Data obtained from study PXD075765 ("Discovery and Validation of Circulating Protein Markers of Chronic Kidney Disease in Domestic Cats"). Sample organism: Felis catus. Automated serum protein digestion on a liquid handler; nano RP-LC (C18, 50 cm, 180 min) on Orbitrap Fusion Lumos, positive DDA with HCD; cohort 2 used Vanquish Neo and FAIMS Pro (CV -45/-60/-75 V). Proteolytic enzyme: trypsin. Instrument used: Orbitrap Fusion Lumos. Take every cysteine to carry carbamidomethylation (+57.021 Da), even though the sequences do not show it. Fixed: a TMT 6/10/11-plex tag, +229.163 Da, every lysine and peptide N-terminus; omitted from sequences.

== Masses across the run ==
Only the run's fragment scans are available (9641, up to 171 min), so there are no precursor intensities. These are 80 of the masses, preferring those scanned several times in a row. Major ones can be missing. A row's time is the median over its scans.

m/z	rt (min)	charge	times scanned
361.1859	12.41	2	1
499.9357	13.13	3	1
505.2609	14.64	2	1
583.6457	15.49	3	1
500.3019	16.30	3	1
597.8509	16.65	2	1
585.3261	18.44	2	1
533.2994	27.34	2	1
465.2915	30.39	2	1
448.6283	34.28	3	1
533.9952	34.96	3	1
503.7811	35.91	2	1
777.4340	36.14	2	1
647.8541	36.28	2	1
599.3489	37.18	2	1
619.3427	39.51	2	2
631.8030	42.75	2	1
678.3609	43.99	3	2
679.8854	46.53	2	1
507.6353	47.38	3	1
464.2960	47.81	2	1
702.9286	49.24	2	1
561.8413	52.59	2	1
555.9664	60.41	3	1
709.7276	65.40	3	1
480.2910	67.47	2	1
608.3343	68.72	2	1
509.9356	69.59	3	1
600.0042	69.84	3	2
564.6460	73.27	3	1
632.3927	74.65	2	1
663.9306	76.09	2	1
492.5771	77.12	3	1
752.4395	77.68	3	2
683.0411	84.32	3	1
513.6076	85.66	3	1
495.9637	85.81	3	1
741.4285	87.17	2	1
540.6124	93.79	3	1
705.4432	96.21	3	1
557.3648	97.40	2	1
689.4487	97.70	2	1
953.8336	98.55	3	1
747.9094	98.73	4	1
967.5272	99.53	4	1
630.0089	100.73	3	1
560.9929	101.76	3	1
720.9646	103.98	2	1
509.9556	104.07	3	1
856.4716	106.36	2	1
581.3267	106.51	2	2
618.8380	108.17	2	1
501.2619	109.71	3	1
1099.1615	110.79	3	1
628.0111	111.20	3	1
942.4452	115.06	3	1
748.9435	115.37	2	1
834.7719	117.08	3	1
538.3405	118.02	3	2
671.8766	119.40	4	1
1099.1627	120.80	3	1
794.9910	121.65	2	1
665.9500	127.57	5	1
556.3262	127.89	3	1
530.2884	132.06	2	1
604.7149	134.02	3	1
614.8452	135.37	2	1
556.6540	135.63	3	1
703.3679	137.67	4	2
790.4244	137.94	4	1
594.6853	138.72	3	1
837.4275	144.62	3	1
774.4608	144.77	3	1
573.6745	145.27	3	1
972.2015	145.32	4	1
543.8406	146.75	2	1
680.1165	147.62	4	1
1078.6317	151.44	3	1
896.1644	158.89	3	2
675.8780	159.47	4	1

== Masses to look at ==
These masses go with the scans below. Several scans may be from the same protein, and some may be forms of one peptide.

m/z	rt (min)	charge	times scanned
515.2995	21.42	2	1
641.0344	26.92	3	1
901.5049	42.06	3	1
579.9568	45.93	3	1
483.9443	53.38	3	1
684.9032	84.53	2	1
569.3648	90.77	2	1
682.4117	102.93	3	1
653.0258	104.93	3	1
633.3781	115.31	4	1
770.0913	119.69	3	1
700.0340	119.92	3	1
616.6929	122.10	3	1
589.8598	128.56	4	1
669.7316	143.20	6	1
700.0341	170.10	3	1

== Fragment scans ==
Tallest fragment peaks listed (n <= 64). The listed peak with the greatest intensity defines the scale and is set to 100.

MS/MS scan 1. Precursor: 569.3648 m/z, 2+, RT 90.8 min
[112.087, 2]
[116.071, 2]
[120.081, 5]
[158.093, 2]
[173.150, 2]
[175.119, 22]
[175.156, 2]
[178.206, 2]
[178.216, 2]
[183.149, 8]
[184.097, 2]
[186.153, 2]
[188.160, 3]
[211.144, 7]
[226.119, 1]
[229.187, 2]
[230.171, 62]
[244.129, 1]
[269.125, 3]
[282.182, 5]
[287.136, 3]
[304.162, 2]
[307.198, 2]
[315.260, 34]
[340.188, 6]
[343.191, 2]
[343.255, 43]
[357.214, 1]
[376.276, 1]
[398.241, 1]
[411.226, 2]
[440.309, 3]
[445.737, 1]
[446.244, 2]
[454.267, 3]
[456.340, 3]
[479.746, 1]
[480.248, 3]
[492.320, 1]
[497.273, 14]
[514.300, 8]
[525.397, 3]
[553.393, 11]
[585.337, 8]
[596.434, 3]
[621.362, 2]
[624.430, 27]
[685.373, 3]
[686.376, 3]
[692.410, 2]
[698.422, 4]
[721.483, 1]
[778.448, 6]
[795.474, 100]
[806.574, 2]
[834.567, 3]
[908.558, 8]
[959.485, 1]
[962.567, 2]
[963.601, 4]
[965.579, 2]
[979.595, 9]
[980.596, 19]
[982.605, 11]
Assignment: LPIAPLER
P(correct): 0.99
Source protein: Complement C1s (C1S, A0ABI7YR20)
Matched peaks:
m/z 175.119: y1
m/z 304.162: y2
m/z 514.300: y4
m/z 585.337: y5
m/z 698.422: y6
m/z 795.474: y7
m/z 398.241: y7++
m/z 343.255: b1
m/z 440.309: b2
m/z 553.393: b3
m/z 624.430: b4
m/z 721.483: b5
m/z 834.567: b6
m/z 963.601: b7
m/z 158.093: y1-NH3
m/z 287.136: y2-NH3
m/z 497.273: y4-NH3
m/z 778.448: y7-NH3
m/z 315.260: a1
m/z 525.397: a3
m/z 596.434: a4
m/z 806.574: a6
m/z 183.149: internal PI-CO
m/z 211.144: internal PI
m/z 282.182: internal PIA
m/z 340.188: internal PLE
m/z 411.226: internal APLE
m/z 492.320: internal PIAPL
m/z 621.362: internal PIAPLE
m/z 112.087: Imm-R-NH3
m/z 230.171: intact tag

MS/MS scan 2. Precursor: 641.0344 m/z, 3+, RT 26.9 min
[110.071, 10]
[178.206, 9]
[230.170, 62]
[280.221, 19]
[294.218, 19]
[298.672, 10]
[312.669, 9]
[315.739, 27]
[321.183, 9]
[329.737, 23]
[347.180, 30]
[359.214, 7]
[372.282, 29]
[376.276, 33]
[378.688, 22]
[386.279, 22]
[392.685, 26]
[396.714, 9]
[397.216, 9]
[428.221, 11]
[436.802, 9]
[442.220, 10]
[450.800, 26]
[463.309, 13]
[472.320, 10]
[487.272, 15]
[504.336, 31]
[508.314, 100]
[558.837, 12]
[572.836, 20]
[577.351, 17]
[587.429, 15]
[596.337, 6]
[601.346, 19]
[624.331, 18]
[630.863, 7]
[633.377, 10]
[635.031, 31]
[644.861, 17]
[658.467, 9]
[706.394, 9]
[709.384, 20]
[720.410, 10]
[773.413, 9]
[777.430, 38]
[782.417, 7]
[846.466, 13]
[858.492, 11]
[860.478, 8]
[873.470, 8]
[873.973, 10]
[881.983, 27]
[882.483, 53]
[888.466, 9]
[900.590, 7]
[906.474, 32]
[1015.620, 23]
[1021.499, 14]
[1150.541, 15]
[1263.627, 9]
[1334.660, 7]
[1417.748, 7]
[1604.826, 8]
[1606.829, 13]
Assignment: KAIEDEGSEQK
P(correct): 0.99
Source protein: Serpin family C member 1 (SERPINC1, A0ABI7WBH0)
Matched peaks:
m/z 376.276: y1
m/z 504.336: y2
m/z 633.377: y3
m/z 720.410: y4
m/z 777.430: y5
m/z 906.474: y6
m/z 1021.499: y7
m/z 1150.541: y8
m/z 1263.627: y9
m/z 1334.660: y10
m/z 587.429: b1
m/z 294.218: b1++
m/z 658.467: b2
m/z 329.737: b2++
m/z 386.279: b3++
m/z 900.590: b4
m/z 450.800: b4++
m/z 1015.620: b5
m/z 508.314: b5++
m/z 572.836: b6++
m/z 601.346: b7++
m/z 644.861: b8++
m/z 1417.748: b9
m/z 709.384: b9++
m/z 773.413: b10++
m/z 888.466: y6-H2O
m/z 635.031: precursor-H2O+++
m/z 230.170: intact tag

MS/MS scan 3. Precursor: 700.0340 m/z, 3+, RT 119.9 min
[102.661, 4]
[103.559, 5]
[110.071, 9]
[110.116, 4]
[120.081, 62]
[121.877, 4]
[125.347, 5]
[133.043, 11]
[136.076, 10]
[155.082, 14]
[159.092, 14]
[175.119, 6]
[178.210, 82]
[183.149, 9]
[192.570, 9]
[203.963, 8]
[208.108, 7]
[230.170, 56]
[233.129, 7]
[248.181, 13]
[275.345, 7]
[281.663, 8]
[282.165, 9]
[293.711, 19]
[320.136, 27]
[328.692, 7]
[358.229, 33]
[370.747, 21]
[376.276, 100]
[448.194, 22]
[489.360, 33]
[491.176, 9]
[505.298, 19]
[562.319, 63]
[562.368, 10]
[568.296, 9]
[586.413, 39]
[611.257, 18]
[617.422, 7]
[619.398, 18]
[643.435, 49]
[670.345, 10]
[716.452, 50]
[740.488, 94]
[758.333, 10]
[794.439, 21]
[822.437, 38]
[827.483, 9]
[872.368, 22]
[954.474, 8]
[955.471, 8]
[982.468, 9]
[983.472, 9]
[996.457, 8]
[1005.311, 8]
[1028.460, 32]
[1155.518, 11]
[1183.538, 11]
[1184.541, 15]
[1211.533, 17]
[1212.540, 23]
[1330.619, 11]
Assignment: QFGPYCGN[Deamidated]GFPGPLK
P(correct): 0.90
Source protein: Complement C1s (C1S, A0ABI7YR20)
Matched peaks:
m/z 376.276: y1
m/z 489.360: y2
m/z 586.413: y3
m/z 293.711: y3++
m/z 643.435: y4
m/z 740.488: y5
m/z 370.747: y5++
m/z 358.229: b1
m/z 505.298: b2
m/z 562.319: b3
m/z 822.437: b5
m/z 982.468: b6
m/z 1211.533: b9
m/z 794.439: a5
m/z 954.474: a6
m/z 1183.538: a9
m/z 155.082: internal GP
m/z 120.081: Imm-F
m/z 133.043: Imm-C(cam)
m/z 136.076: Imm-Y
m/z 230.170: intact tag
m/z 955.471: a6 iso1
m/z 983.472: b6 iso1
m/z 1184.541: a9 iso1
m/z 1212.540: b9 iso1

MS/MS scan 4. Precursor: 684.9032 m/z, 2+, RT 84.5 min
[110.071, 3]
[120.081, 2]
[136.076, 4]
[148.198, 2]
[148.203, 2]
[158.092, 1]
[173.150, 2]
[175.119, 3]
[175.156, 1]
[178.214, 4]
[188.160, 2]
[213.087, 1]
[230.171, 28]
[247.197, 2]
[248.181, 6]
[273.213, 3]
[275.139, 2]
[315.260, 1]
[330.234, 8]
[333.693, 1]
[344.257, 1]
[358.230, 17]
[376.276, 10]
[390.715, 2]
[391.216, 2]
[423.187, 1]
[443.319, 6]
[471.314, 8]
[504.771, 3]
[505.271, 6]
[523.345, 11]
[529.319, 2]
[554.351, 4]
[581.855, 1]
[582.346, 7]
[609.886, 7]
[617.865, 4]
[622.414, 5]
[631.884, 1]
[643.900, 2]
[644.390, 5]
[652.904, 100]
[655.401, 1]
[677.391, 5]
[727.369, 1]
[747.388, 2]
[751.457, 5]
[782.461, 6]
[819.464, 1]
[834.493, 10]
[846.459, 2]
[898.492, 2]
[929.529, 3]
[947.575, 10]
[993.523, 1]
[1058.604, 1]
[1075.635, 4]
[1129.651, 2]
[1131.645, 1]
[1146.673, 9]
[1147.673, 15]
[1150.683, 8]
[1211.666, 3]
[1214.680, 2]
Assignment: QLM[Oxidation]EVFK
P(correct): 0.99
Source protein: Serpin family C member 1 (SERPINC1, A0ABI7WBH0)
Matched peaks:
m/z 376.276: y1
m/z 523.345: y2
m/z 622.414: y3
m/z 751.457: y4
m/z 898.492: y5
m/z 358.230: b1
m/z 471.314: b2
m/z 747.388: b4
m/z 846.459: b5
m/z 993.523: b6
m/z 834.493: y5-CH4SO
m/z 947.575: y6-CH4SO
m/z 554.351: b3-CH4SO
m/z 782.461: b5-CH4SO
m/z 929.529: b6-CH4SO
m/z 330.234: a1
m/z 443.319: a2
m/z 652.904: precursor-CH4SO++
m/z 120.081: Imm-F
m/z 230.171: intact tag

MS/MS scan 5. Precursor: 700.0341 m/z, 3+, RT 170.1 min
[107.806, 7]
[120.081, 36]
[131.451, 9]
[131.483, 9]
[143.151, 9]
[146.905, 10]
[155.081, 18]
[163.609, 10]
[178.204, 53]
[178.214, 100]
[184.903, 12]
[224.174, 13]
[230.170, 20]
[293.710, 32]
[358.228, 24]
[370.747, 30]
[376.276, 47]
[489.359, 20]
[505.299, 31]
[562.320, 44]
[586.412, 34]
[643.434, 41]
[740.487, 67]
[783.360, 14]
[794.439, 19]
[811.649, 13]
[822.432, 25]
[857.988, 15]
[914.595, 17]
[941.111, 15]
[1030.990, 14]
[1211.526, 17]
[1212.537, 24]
Same precursor as scan 3, but 50 min later. Recurring here: scan 3's b9, y1, y2, y3, y3++, y4, y5 and y5++.
Assignment: QFGPYCGN[Deamidated]GFPGPLK
P(correct): 0.90
Source protein: Complement C1s (C1S, A0ABI7YR20)
Matched peaks:
m/z 376.276: y1
m/z 489.359: y2
m/z 586.412: y3
m/z 293.710: y3++
m/z 643.434: y4
m/z 740.487: y5
m/z 370.747: y5++
m/z 358.228: b1
m/z 505.299: b2
m/z 562.320: b3
m/z 822.432: b5
m/z 1211.526: b9
m/z 794.439: a5
m/z 155.081: internal GP
m/z 120.081: Imm-F
m/z 230.170: intact tag
m/z 1212.537: b9 iso1

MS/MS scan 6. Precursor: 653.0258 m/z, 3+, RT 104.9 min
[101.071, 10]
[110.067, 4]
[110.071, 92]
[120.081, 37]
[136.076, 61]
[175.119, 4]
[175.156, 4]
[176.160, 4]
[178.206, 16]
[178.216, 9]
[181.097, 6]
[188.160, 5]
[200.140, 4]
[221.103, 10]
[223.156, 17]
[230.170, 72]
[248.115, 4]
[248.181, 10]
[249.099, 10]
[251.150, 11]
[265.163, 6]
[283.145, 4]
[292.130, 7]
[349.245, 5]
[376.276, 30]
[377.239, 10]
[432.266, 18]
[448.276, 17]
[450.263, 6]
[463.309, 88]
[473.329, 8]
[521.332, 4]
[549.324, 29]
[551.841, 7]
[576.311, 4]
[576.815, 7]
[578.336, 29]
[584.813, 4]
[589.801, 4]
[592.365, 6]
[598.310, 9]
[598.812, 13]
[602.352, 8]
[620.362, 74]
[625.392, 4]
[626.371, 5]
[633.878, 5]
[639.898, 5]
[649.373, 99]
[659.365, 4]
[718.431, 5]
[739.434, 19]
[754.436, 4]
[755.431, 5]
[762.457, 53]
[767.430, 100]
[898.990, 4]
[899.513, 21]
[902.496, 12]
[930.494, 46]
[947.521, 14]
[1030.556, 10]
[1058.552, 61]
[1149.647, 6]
Assignment: FATAFYQHLADSK
P(correct): 0.99
Source protein: Serpin family C member 1 (SERPINC1, A0ABI7WBH0)
Matched peaks:
m/z 376.276: y1
m/z 463.309: y2
m/z 578.336: y3
m/z 649.373: y4
m/z 762.457: y5
m/z 899.513: y6
m/z 450.263: y6++
m/z 377.239: b1
m/z 448.276: b2
m/z 549.324: b3
m/z 620.362: b4
m/z 767.430: b5
m/z 930.494: b6
m/z 1058.552: b7
m/z 598.310: b8++
m/z 223.156: y2-H2O++
m/z 602.352: b4-H2O
m/z 589.801: b8-NH3++
m/z 349.245: a1
m/z 521.332: a3
m/z 592.365: a4
m/z 739.434: a5
m/z 902.496: a6
m/z 1030.556: a7
m/z 251.150: internal HL
m/z 292.130: internal YQ
m/z 101.071: Imm-Q
m/z 110.071: Imm-H
m/z 120.081: Imm-F
m/z 136.076: Imm-Y
m/z 230.170: intact tag
m/z 598.812: b8++ iso1

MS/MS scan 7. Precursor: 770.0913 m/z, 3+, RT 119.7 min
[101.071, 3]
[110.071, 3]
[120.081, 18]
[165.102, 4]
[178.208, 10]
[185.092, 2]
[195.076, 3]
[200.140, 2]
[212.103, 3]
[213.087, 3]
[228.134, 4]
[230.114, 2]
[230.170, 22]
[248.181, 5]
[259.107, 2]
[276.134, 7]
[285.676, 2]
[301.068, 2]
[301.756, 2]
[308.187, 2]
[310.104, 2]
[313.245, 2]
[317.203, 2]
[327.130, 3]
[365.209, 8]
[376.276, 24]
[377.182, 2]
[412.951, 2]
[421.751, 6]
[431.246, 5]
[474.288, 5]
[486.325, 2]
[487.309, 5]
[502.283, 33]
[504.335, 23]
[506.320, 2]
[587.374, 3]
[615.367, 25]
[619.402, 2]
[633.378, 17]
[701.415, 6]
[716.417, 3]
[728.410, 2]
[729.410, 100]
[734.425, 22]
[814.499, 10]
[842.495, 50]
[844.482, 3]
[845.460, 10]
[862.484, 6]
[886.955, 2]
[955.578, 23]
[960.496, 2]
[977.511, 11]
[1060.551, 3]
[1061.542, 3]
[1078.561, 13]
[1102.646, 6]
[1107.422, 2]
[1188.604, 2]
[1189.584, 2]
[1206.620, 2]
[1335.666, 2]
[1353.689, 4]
Assignment: SNALNIIFQTDQTEQK
P(correct): 0.99
Source protein: Complement C1s (C1S, A0ABI7YR20)
Matched peaks:
m/z 376.276: y1
m/z 504.335: y2
m/z 633.378: y3
m/z 734.425: y4
m/z 862.484: y5
m/z 977.511: y6
m/z 1078.561: y7
m/z 1206.620: y8
m/z 1353.689: y9
m/z 317.203: b1
m/z 431.246: b2
m/z 502.283: b3
m/z 615.367: b4
m/z 729.410: b5
m/z 842.495: b6
m/z 955.578: b7
m/z 1102.646: b8
m/z 486.325: y2-H2O
m/z 487.309: y2-NH3
m/z 308.187: y3-H2O++
m/z 716.417: y4-H2O
m/z 844.482: y5-H2O
m/z 845.460: y5-NH3
m/z 1060.551: y7-H2O
m/z 1061.542: y7-NH3
m/z 1188.604: y8-H2O
m/z 1189.584: y8-NH3
m/z 1335.666: y9-H2O
m/z 474.288: a3
m/z 587.374: a4
m/z 701.415: a5
m/z 814.499: a6
m/z 200.140: internal LN-CO
m/z 212.103: internal QT-H2O
m/z 228.134: internal LN
m/z 230.114: internal QT
m/z 276.134: internal FQ
m/z 377.182: internal FQT
m/z 101.071: Imm-Q
m/z 120.081: Imm-F
m/z 230.170: intact tag

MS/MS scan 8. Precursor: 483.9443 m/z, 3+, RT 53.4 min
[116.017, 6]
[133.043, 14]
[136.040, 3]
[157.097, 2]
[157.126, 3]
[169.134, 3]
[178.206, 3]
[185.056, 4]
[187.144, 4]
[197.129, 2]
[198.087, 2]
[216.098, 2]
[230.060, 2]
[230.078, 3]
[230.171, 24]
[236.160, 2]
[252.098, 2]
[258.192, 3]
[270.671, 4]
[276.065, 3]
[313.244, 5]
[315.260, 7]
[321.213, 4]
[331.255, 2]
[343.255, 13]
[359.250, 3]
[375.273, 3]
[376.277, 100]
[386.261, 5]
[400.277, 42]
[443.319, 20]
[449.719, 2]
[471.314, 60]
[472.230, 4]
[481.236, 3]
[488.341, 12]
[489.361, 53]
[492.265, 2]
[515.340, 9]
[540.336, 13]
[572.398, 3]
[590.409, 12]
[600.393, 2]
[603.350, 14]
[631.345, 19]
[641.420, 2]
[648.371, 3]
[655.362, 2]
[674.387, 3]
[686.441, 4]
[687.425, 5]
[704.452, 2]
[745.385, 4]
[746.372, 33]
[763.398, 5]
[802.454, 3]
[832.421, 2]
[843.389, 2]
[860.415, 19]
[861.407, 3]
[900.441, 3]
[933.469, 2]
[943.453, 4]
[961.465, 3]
Assignment: LGACDNTLK
P(correct): 0.99
Source protein: Serpin family C member 1 (SERPINC1, A0ABI7WBH0)
Matched peaks:
m/z 376.277: y1
m/z 489.361: y2
m/z 590.409: y3
m/z 704.452: y4
m/z 343.255: b1
m/z 400.277: b2
m/z 471.314: b3
m/z 631.345: b4
m/z 746.372: b5
m/z 860.415: b6
m/z 961.465: b7
m/z 359.250: y1-NH3
m/z 572.398: y3-H2O
m/z 686.441: y4-H2O
m/z 687.425: y4-NH3
m/z 802.454: y5-NH3
m/z 843.389: b6-NH3
m/z 943.453: b7-H2O
m/z 315.260: a1
m/z 443.319: a3
m/z 603.350: a4
m/z 832.421: a6
m/z 933.469: a7
m/z 198.087: internal NT-H2O
m/z 216.098: internal NT
m/z 230.078: internal DN
m/z 276.065: internal CD
m/z 133.043: Imm-C(cam)
m/z 230.171: intact tag

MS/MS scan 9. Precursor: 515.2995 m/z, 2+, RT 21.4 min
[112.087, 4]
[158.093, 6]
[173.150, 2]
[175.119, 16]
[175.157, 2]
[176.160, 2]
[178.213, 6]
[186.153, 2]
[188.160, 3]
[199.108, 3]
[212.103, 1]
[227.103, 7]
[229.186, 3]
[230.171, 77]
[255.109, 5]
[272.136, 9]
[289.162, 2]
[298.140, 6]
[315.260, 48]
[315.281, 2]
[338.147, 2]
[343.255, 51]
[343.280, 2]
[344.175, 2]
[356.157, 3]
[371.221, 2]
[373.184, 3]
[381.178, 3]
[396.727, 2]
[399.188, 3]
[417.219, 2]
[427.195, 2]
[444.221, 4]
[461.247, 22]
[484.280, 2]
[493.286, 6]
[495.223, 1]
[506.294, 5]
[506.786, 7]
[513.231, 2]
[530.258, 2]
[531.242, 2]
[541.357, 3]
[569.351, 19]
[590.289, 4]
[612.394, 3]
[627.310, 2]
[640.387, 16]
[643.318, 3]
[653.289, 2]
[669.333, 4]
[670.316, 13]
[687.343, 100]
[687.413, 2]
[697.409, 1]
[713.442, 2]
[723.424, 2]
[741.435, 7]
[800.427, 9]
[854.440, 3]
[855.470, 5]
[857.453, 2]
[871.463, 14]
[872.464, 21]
Assignment: IPEATNR
P(correct): 0.99
Source protein: Serpin family C member 1 (SERPINC1, A0ABI7WBH0)
Matched peaks:
m/z 175.119: y1
m/z 289.162: y2
m/z 461.247: y4
m/z 590.289: y5
m/z 687.343: y6
m/z 344.175: y6++
m/z 343.255: b1
m/z 569.351: b3
m/z 640.387: b4
m/z 741.435: b5
m/z 855.470: b6
m/z 158.093: y1-NH3
m/z 272.136: y2-NH3
m/z 373.184: y3-NH3
m/z 444.221: y4-NH3
m/z 669.333: y6-H2O
m/z 670.316: y6-NH3
m/z 723.424: b5-H2O
m/z 315.260: a1
m/z 541.357: a3
m/z 612.394: a4
m/z 713.442: a5
m/z 506.294: precursor-H2O++
m/z 506.786: precursor-NH3++
m/z 199.108: internal PE-CO
m/z 227.103: internal PE
m/z 298.140: internal PEA
m/z 399.188: internal PEAT
m/z 513.231: internal PEATN
m/z 112.087: Imm-R-NH3
m/z 230.171: intact tag

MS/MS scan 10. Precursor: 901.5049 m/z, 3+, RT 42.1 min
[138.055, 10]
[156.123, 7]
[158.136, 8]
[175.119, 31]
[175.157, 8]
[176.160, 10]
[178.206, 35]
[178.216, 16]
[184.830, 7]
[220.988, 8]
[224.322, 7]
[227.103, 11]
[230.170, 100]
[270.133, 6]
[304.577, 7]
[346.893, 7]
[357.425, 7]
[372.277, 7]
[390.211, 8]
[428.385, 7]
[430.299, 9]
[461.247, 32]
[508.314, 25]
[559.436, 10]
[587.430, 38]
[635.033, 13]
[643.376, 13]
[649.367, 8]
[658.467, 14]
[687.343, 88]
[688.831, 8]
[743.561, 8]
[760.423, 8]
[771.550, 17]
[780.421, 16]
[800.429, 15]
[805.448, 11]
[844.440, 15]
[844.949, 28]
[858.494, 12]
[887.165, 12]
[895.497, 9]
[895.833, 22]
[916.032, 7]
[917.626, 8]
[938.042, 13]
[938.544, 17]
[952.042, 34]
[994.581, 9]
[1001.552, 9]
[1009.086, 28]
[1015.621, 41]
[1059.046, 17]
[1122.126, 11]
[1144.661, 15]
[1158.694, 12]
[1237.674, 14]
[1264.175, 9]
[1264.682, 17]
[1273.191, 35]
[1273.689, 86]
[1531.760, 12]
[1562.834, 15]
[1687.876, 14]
Against scan 2, the neutral mass is about 781.41 Da heavier. Recurring here: that scan's b1, b2, b5 and b5++. Shifted by that mass: scan 2's y6 to 1687.876 (y13 here).
Assignment: KAIEDEGSEQKIPEATNR
P(correct): 0.99
Source protein: Serpin family C member 1 (SERPINC1, A0ABI7WBH0)
Matched peaks:
m/z 175.119: y1
m/z 390.211: y3
m/z 461.247: y4
m/z 687.343: y6
m/z 800.429: y7
m/z 643.376: y9++
m/z 1687.876: y13
m/z 844.440: y13++
m/z 587.430: b1
m/z 658.467: b2
m/z 771.550: b3
m/z 1015.621: b5
m/z 508.314: b5++
m/z 1144.661: b6
m/z 952.042: b11++
m/z 559.436: a1
m/z 743.561: a3
m/z 895.497: precursor-H2O+++
m/z 895.833: precursor-NH3+++
m/z 227.103: internal PE
m/z 230.170: intact tag
m/z 844.949: y13++ iso1

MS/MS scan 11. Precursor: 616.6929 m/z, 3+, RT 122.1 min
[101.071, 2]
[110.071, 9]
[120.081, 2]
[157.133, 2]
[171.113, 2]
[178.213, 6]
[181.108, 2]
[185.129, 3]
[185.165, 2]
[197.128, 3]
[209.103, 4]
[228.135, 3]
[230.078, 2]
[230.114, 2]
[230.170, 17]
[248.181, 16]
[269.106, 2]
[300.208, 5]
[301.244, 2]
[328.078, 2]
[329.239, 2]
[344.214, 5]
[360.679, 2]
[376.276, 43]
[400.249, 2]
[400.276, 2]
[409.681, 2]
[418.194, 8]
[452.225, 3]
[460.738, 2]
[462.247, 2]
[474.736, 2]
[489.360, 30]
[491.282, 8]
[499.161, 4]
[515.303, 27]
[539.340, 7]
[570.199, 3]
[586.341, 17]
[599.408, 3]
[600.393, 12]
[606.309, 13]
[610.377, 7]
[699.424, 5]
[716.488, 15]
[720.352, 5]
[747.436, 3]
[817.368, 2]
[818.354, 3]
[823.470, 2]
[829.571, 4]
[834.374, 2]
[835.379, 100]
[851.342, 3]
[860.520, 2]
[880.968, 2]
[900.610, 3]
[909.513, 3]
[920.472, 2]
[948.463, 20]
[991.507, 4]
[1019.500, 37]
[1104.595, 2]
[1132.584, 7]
Assignment: NFDNDIALVQLK
P(correct): 0.99
Source protein: Complement C1s (C1S, A0ABI7YR20)
Matched peaks:
m/z 376.276: y1
m/z 489.360: y2
m/z 716.488: y4
m/z 829.571: y5
m/z 900.610: y6
m/z 344.214: b1
m/z 491.282: b2
m/z 606.309: b3
m/z 720.352: b4
m/z 835.379: b5
m/z 948.463: b6
m/z 1019.500: b7
m/z 1132.584: b8
m/z 599.408: y3-H2O
m/z 600.393: y3-NH3
m/z 817.368: b5-H2O
m/z 818.354: b5-NH3
m/z 920.472: a6
m/z 991.507: a7
m/z 1104.595: a8
m/z 157.133: internal IA-CO
m/z 185.129: internal IA
m/z 228.135: internal VQ
m/z 230.078: internal DN
m/z 101.071: Imm-Q
m/z 120.081: Imm-F
m/z 230.170: intact tag

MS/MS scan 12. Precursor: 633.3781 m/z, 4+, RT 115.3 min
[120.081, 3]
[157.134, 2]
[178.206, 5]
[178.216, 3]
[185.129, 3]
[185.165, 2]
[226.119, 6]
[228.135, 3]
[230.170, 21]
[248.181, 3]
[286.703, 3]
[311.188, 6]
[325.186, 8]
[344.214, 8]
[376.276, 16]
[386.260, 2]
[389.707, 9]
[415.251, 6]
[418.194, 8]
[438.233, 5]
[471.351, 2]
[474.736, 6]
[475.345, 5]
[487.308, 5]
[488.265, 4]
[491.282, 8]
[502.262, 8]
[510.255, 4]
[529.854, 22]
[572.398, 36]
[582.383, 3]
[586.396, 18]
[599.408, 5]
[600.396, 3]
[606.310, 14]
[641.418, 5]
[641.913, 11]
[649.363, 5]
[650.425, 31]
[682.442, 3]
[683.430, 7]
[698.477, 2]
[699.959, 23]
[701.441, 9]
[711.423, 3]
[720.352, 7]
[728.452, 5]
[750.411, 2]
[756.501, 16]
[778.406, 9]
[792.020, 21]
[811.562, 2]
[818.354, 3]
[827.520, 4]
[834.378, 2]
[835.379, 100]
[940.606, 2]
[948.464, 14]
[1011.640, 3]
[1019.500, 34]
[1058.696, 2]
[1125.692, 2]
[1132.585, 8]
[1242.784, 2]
Against scan 11, the neutral mass is about 682.43 Da heavier. Recurring here: that scan's b2, b3, b4, b5, b6, b7, b8 and y1.
Assignment: NFDNDIALVQLKEPVK
P(correct): 0.99
Source protein: Complement C1s (C1S, A0ABI7YR20)
Matched peaks:
m/z 376.276: y1
m/z 475.345: y2
m/z 572.398: y3
m/z 286.703: y3++
m/z 701.441: y4
m/z 1058.696: y5
m/z 529.854: y5++
m/z 586.396: y6++
m/z 650.425: y7++
m/z 699.959: y8++
m/z 756.501: y9++
m/z 792.020: y10++
m/z 344.214: b1
m/z 491.282: b2
m/z 606.310: b3
m/z 720.352: b4
m/z 835.379: b5
m/z 948.464: b6
m/z 1019.500: b7
m/z 1132.585: b8
m/z 683.430: y4-H2O
m/z 641.418: y7-H2O++
m/z 641.913: y7-NH3++
m/z 818.354: b5-NH3
m/z 157.134: internal IA-CO
m/z 185.129: internal IA
m/z 228.135: internal VQ
m/z 471.351: internal LK
m/z 487.308: internal KE
m/z 582.383: internal LKE-H2O
m/z 599.408: internal QLK
m/z 600.396: internal LKE
m/z 698.477: internal VQLK
m/z 728.452: internal QLKE
m/z 120.081: Imm-F
m/z 230.170: intact tag

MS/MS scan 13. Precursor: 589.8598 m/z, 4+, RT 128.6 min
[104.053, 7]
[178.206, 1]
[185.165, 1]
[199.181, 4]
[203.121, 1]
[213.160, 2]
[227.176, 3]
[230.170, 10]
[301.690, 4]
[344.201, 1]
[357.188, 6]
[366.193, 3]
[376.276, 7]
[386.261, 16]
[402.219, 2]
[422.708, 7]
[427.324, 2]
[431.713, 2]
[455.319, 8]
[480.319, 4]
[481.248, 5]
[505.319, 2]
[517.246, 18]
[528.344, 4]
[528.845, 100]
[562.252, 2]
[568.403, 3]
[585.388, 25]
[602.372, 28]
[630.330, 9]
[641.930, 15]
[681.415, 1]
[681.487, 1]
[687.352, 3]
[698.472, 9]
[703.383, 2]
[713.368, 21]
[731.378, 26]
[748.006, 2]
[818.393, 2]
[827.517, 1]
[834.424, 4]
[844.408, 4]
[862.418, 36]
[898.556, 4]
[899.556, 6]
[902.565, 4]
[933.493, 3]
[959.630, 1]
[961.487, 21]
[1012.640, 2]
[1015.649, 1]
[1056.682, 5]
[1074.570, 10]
Assignment: GDDITMVLILPKPEK
P(correct): 0.99
Source protein: Serpin family C member 1 (SERPINC1, A0ABI7WBH0)
Matched peaks:
m/z 376.276: y1
m/z 505.319: y2
m/z 602.372: y3
m/z 301.690: y3++
m/z 959.630: y4
m/z 480.319: y4++
m/z 1056.682: y5
m/z 528.845: y5++
m/z 585.388: y6++
m/z 641.930: y7++
m/z 698.472: y8++
m/z 748.006: y9++
m/z 402.219: b2
m/z 517.246: b3
m/z 630.330: b4
m/z 731.378: b5
m/z 862.418: b6
m/z 961.487: b7
m/z 1074.570: b8
m/z 713.368: b5-H2O
m/z 844.408: b6-H2O
m/z 703.383: a5
m/z 834.424: a6
m/z 933.493: a7
m/z 185.165: internal VL-CO
m/z 199.181: internal LI-CO
m/z 213.160: internal VL
m/z 227.176: internal LI
m/z 344.201: internal MVL
m/z 427.324: internal PK-CO
m/z 455.319: internal PK
m/z 568.403: internal LPK
m/z 681.415: internal PKPE
m/z 681.487: internal ILPK
m/z 104.053: Imm-M
m/z 230.170: intact tag

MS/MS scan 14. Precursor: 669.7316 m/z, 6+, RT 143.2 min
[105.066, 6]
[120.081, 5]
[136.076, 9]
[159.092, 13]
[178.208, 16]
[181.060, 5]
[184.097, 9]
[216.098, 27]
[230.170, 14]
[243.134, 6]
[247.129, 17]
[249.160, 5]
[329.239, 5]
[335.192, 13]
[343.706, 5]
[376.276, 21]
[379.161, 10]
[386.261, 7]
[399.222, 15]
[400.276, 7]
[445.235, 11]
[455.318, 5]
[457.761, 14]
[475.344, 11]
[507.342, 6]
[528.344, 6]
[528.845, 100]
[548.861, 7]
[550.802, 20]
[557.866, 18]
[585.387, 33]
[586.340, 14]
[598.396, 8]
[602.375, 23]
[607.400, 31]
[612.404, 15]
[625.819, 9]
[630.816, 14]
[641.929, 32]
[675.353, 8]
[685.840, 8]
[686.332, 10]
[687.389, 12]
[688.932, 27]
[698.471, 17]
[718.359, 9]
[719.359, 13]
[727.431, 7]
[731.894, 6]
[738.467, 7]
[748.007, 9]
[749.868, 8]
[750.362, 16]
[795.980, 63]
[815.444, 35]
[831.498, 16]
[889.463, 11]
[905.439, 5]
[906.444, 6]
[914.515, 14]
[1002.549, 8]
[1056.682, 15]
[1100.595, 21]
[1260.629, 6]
Compared with scan 13, this peptide measures about 1656.94 Da heavier. Shared peaks include scan 13's y1, y3, y5, y5++, y6++, y7++, y8++ and y9++.
Assignment: VAEGTQVLELPFKGDDITM[Oxidation]VLILPKPEK
P(correct): 0.90
Source protein: Serpin family C member 1 (SERPINC1, A0ABI7WBH0)
Matched peaks:
m/z 376.276: y1
m/z 602.375: y3
m/z 1056.682: y5
m/z 528.845: y5++
m/z 585.387: y6++
m/z 641.929: y7++
m/z 698.471: y8++
m/z 748.007: y9++
m/z 329.239: b1
m/z 400.276: b2
m/z 586.340: b4
m/z 687.389: b5
m/z 815.444: b6
m/z 914.515: b7
m/z 889.463: internal PFKGDD
m/z 120.081: Imm-F
m/z 230.170: intact tag

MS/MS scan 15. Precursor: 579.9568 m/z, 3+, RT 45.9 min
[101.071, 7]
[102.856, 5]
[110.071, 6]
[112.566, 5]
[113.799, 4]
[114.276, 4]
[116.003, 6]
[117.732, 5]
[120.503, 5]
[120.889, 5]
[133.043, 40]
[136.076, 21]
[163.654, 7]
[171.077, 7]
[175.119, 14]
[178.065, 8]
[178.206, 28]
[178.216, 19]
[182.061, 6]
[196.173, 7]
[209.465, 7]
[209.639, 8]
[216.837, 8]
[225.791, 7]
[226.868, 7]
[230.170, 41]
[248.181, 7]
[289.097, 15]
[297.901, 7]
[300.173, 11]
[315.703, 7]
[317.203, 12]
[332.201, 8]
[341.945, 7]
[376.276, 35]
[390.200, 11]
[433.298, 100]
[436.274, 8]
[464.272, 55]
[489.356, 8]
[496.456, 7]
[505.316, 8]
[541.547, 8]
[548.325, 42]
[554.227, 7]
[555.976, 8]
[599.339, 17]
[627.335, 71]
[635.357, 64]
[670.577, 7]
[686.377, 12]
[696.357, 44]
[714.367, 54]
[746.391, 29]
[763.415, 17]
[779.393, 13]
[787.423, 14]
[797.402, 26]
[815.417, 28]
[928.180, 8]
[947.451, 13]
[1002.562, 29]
Assignment: SFYSTCQSDGK
P(correct): 0.99
Source protein: Complement C1s (C1S, A0ABI7YR20)
Matched peaks:
m/z 376.276: y1
m/z 433.298: y2
m/z 548.325: y3
m/z 635.357: y4
m/z 763.415: y5
m/z 317.203: b1
m/z 464.272: b2
m/z 627.335: b3
m/z 714.367: b4
m/z 815.417: b5
m/z 746.391: y5-NH3
m/z 696.357: b4-H2O
m/z 797.402: b5-H2O
m/z 436.274: a2
m/z 599.339: a3
m/z 686.377: a4
m/z 787.423: a5
m/z 289.097: internal CQ
m/z 101.071: Imm-Q
m/z 133.043: Imm-C(cam)
m/z 136.076: Imm-Y
m/z 230.170: intact tag

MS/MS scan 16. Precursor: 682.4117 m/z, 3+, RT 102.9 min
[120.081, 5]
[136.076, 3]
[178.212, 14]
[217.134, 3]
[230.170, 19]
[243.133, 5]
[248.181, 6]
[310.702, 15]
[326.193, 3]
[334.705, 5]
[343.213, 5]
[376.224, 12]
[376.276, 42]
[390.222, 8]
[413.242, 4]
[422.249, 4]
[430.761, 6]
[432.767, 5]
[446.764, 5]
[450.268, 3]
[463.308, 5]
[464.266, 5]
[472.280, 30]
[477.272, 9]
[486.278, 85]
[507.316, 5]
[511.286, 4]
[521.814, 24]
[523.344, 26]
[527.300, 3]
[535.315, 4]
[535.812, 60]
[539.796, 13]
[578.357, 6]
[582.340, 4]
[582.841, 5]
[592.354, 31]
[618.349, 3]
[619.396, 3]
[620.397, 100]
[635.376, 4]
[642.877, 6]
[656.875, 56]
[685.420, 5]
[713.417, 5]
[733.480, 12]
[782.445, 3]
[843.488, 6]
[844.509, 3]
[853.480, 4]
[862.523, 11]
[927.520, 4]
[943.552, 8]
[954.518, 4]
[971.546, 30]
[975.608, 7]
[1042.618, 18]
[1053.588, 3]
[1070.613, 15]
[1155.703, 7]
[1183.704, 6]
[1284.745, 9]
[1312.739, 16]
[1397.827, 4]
Assignment: RVAEGTQVLELPFK
P(correct): 0.99
Source protein: Serpin family C member 1 (SERPINC1, A0ABI7WBH0)
Matched peaks:
m/z 376.276: y1
m/z 523.344: y2
m/z 620.397: y3
m/z 310.702: y3++
m/z 733.480: y4
m/z 862.523: y5
m/z 975.608: y6
m/z 685.420: b4
m/z 343.213: b4++
m/z 843.488: b6
m/z 422.249: b6++
m/z 971.546: b7
m/z 486.278: b7++
m/z 1070.613: b8
m/z 535.812: b8++
m/z 1183.704: b9
m/z 592.354: b9++
m/z 1312.739: b10
m/z 656.875: b10++
m/z 713.417: b11++
m/z 844.509: y5-H2O
m/z 413.242: b6-H2O++
m/z 954.518: b7-NH3
m/z 477.272: b7-H2O++
m/z 1053.588: b8-NH3
m/z 527.300: b8-NH3++
m/z 943.552: a7
m/z 1042.618: a8
m/z 1155.703: a9
m/z 1284.745: a10
m/z 243.133: internal LE
m/z 120.081: Imm-F
m/z 230.170: intact tag

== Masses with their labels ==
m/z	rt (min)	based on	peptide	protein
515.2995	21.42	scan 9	IPEATNR	SERPINC1
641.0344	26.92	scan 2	KAIEDEGSEQK	SERPINC1
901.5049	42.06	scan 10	KAIEDEGSEQKIPEATNR	SERPINC1
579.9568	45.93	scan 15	SFYSTCQSDGK	C1S
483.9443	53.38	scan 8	LGACDNTLK	SERPINC1
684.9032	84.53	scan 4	QLM[Oxidation]EVFK	SERPINC1
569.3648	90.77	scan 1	LPIAPLER	C1S
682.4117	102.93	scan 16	RVAEGTQVLELPFK	SERPINC1
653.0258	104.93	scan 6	FATAFYQHLADSK	SERPINC1
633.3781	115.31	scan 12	NFDNDIALVQLKEPVK	C1S
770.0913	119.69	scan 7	SNALNIIFQTDQTEQK	C1S
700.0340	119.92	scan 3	QFGPYCGN[Deamidated]GFPGPLK	C1S
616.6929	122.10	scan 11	NFDNDIALVQLK	C1S
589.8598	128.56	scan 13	GDDITMVLILPKPEK	SERPINC1
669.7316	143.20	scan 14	VAEGTQVLELPFKGDDITM[Oxidation]VLILPKPEK	SERPINC1
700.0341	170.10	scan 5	QFGPYCGN[Deamidated]GFPGPLK	C1S

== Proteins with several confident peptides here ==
- Scans 1, 3, 5, 7, 11, 12 and 15: 6 peptides of Complement C1s (C1S, A0ABI7YR20). These scans cover residues 252-266, 271-286, 342-352, 531-546 and 593-600 of its 695 residues.
- Scans 2, 4, 6, 8, 9, 10, 13, 14 and 16: 9 peptides of Serpin family C member 1 (SERPINC1, A0ABI7WBH0). These scans cover residues 61-78, 90-102, 124-139 and 294-322 of its 449 residues.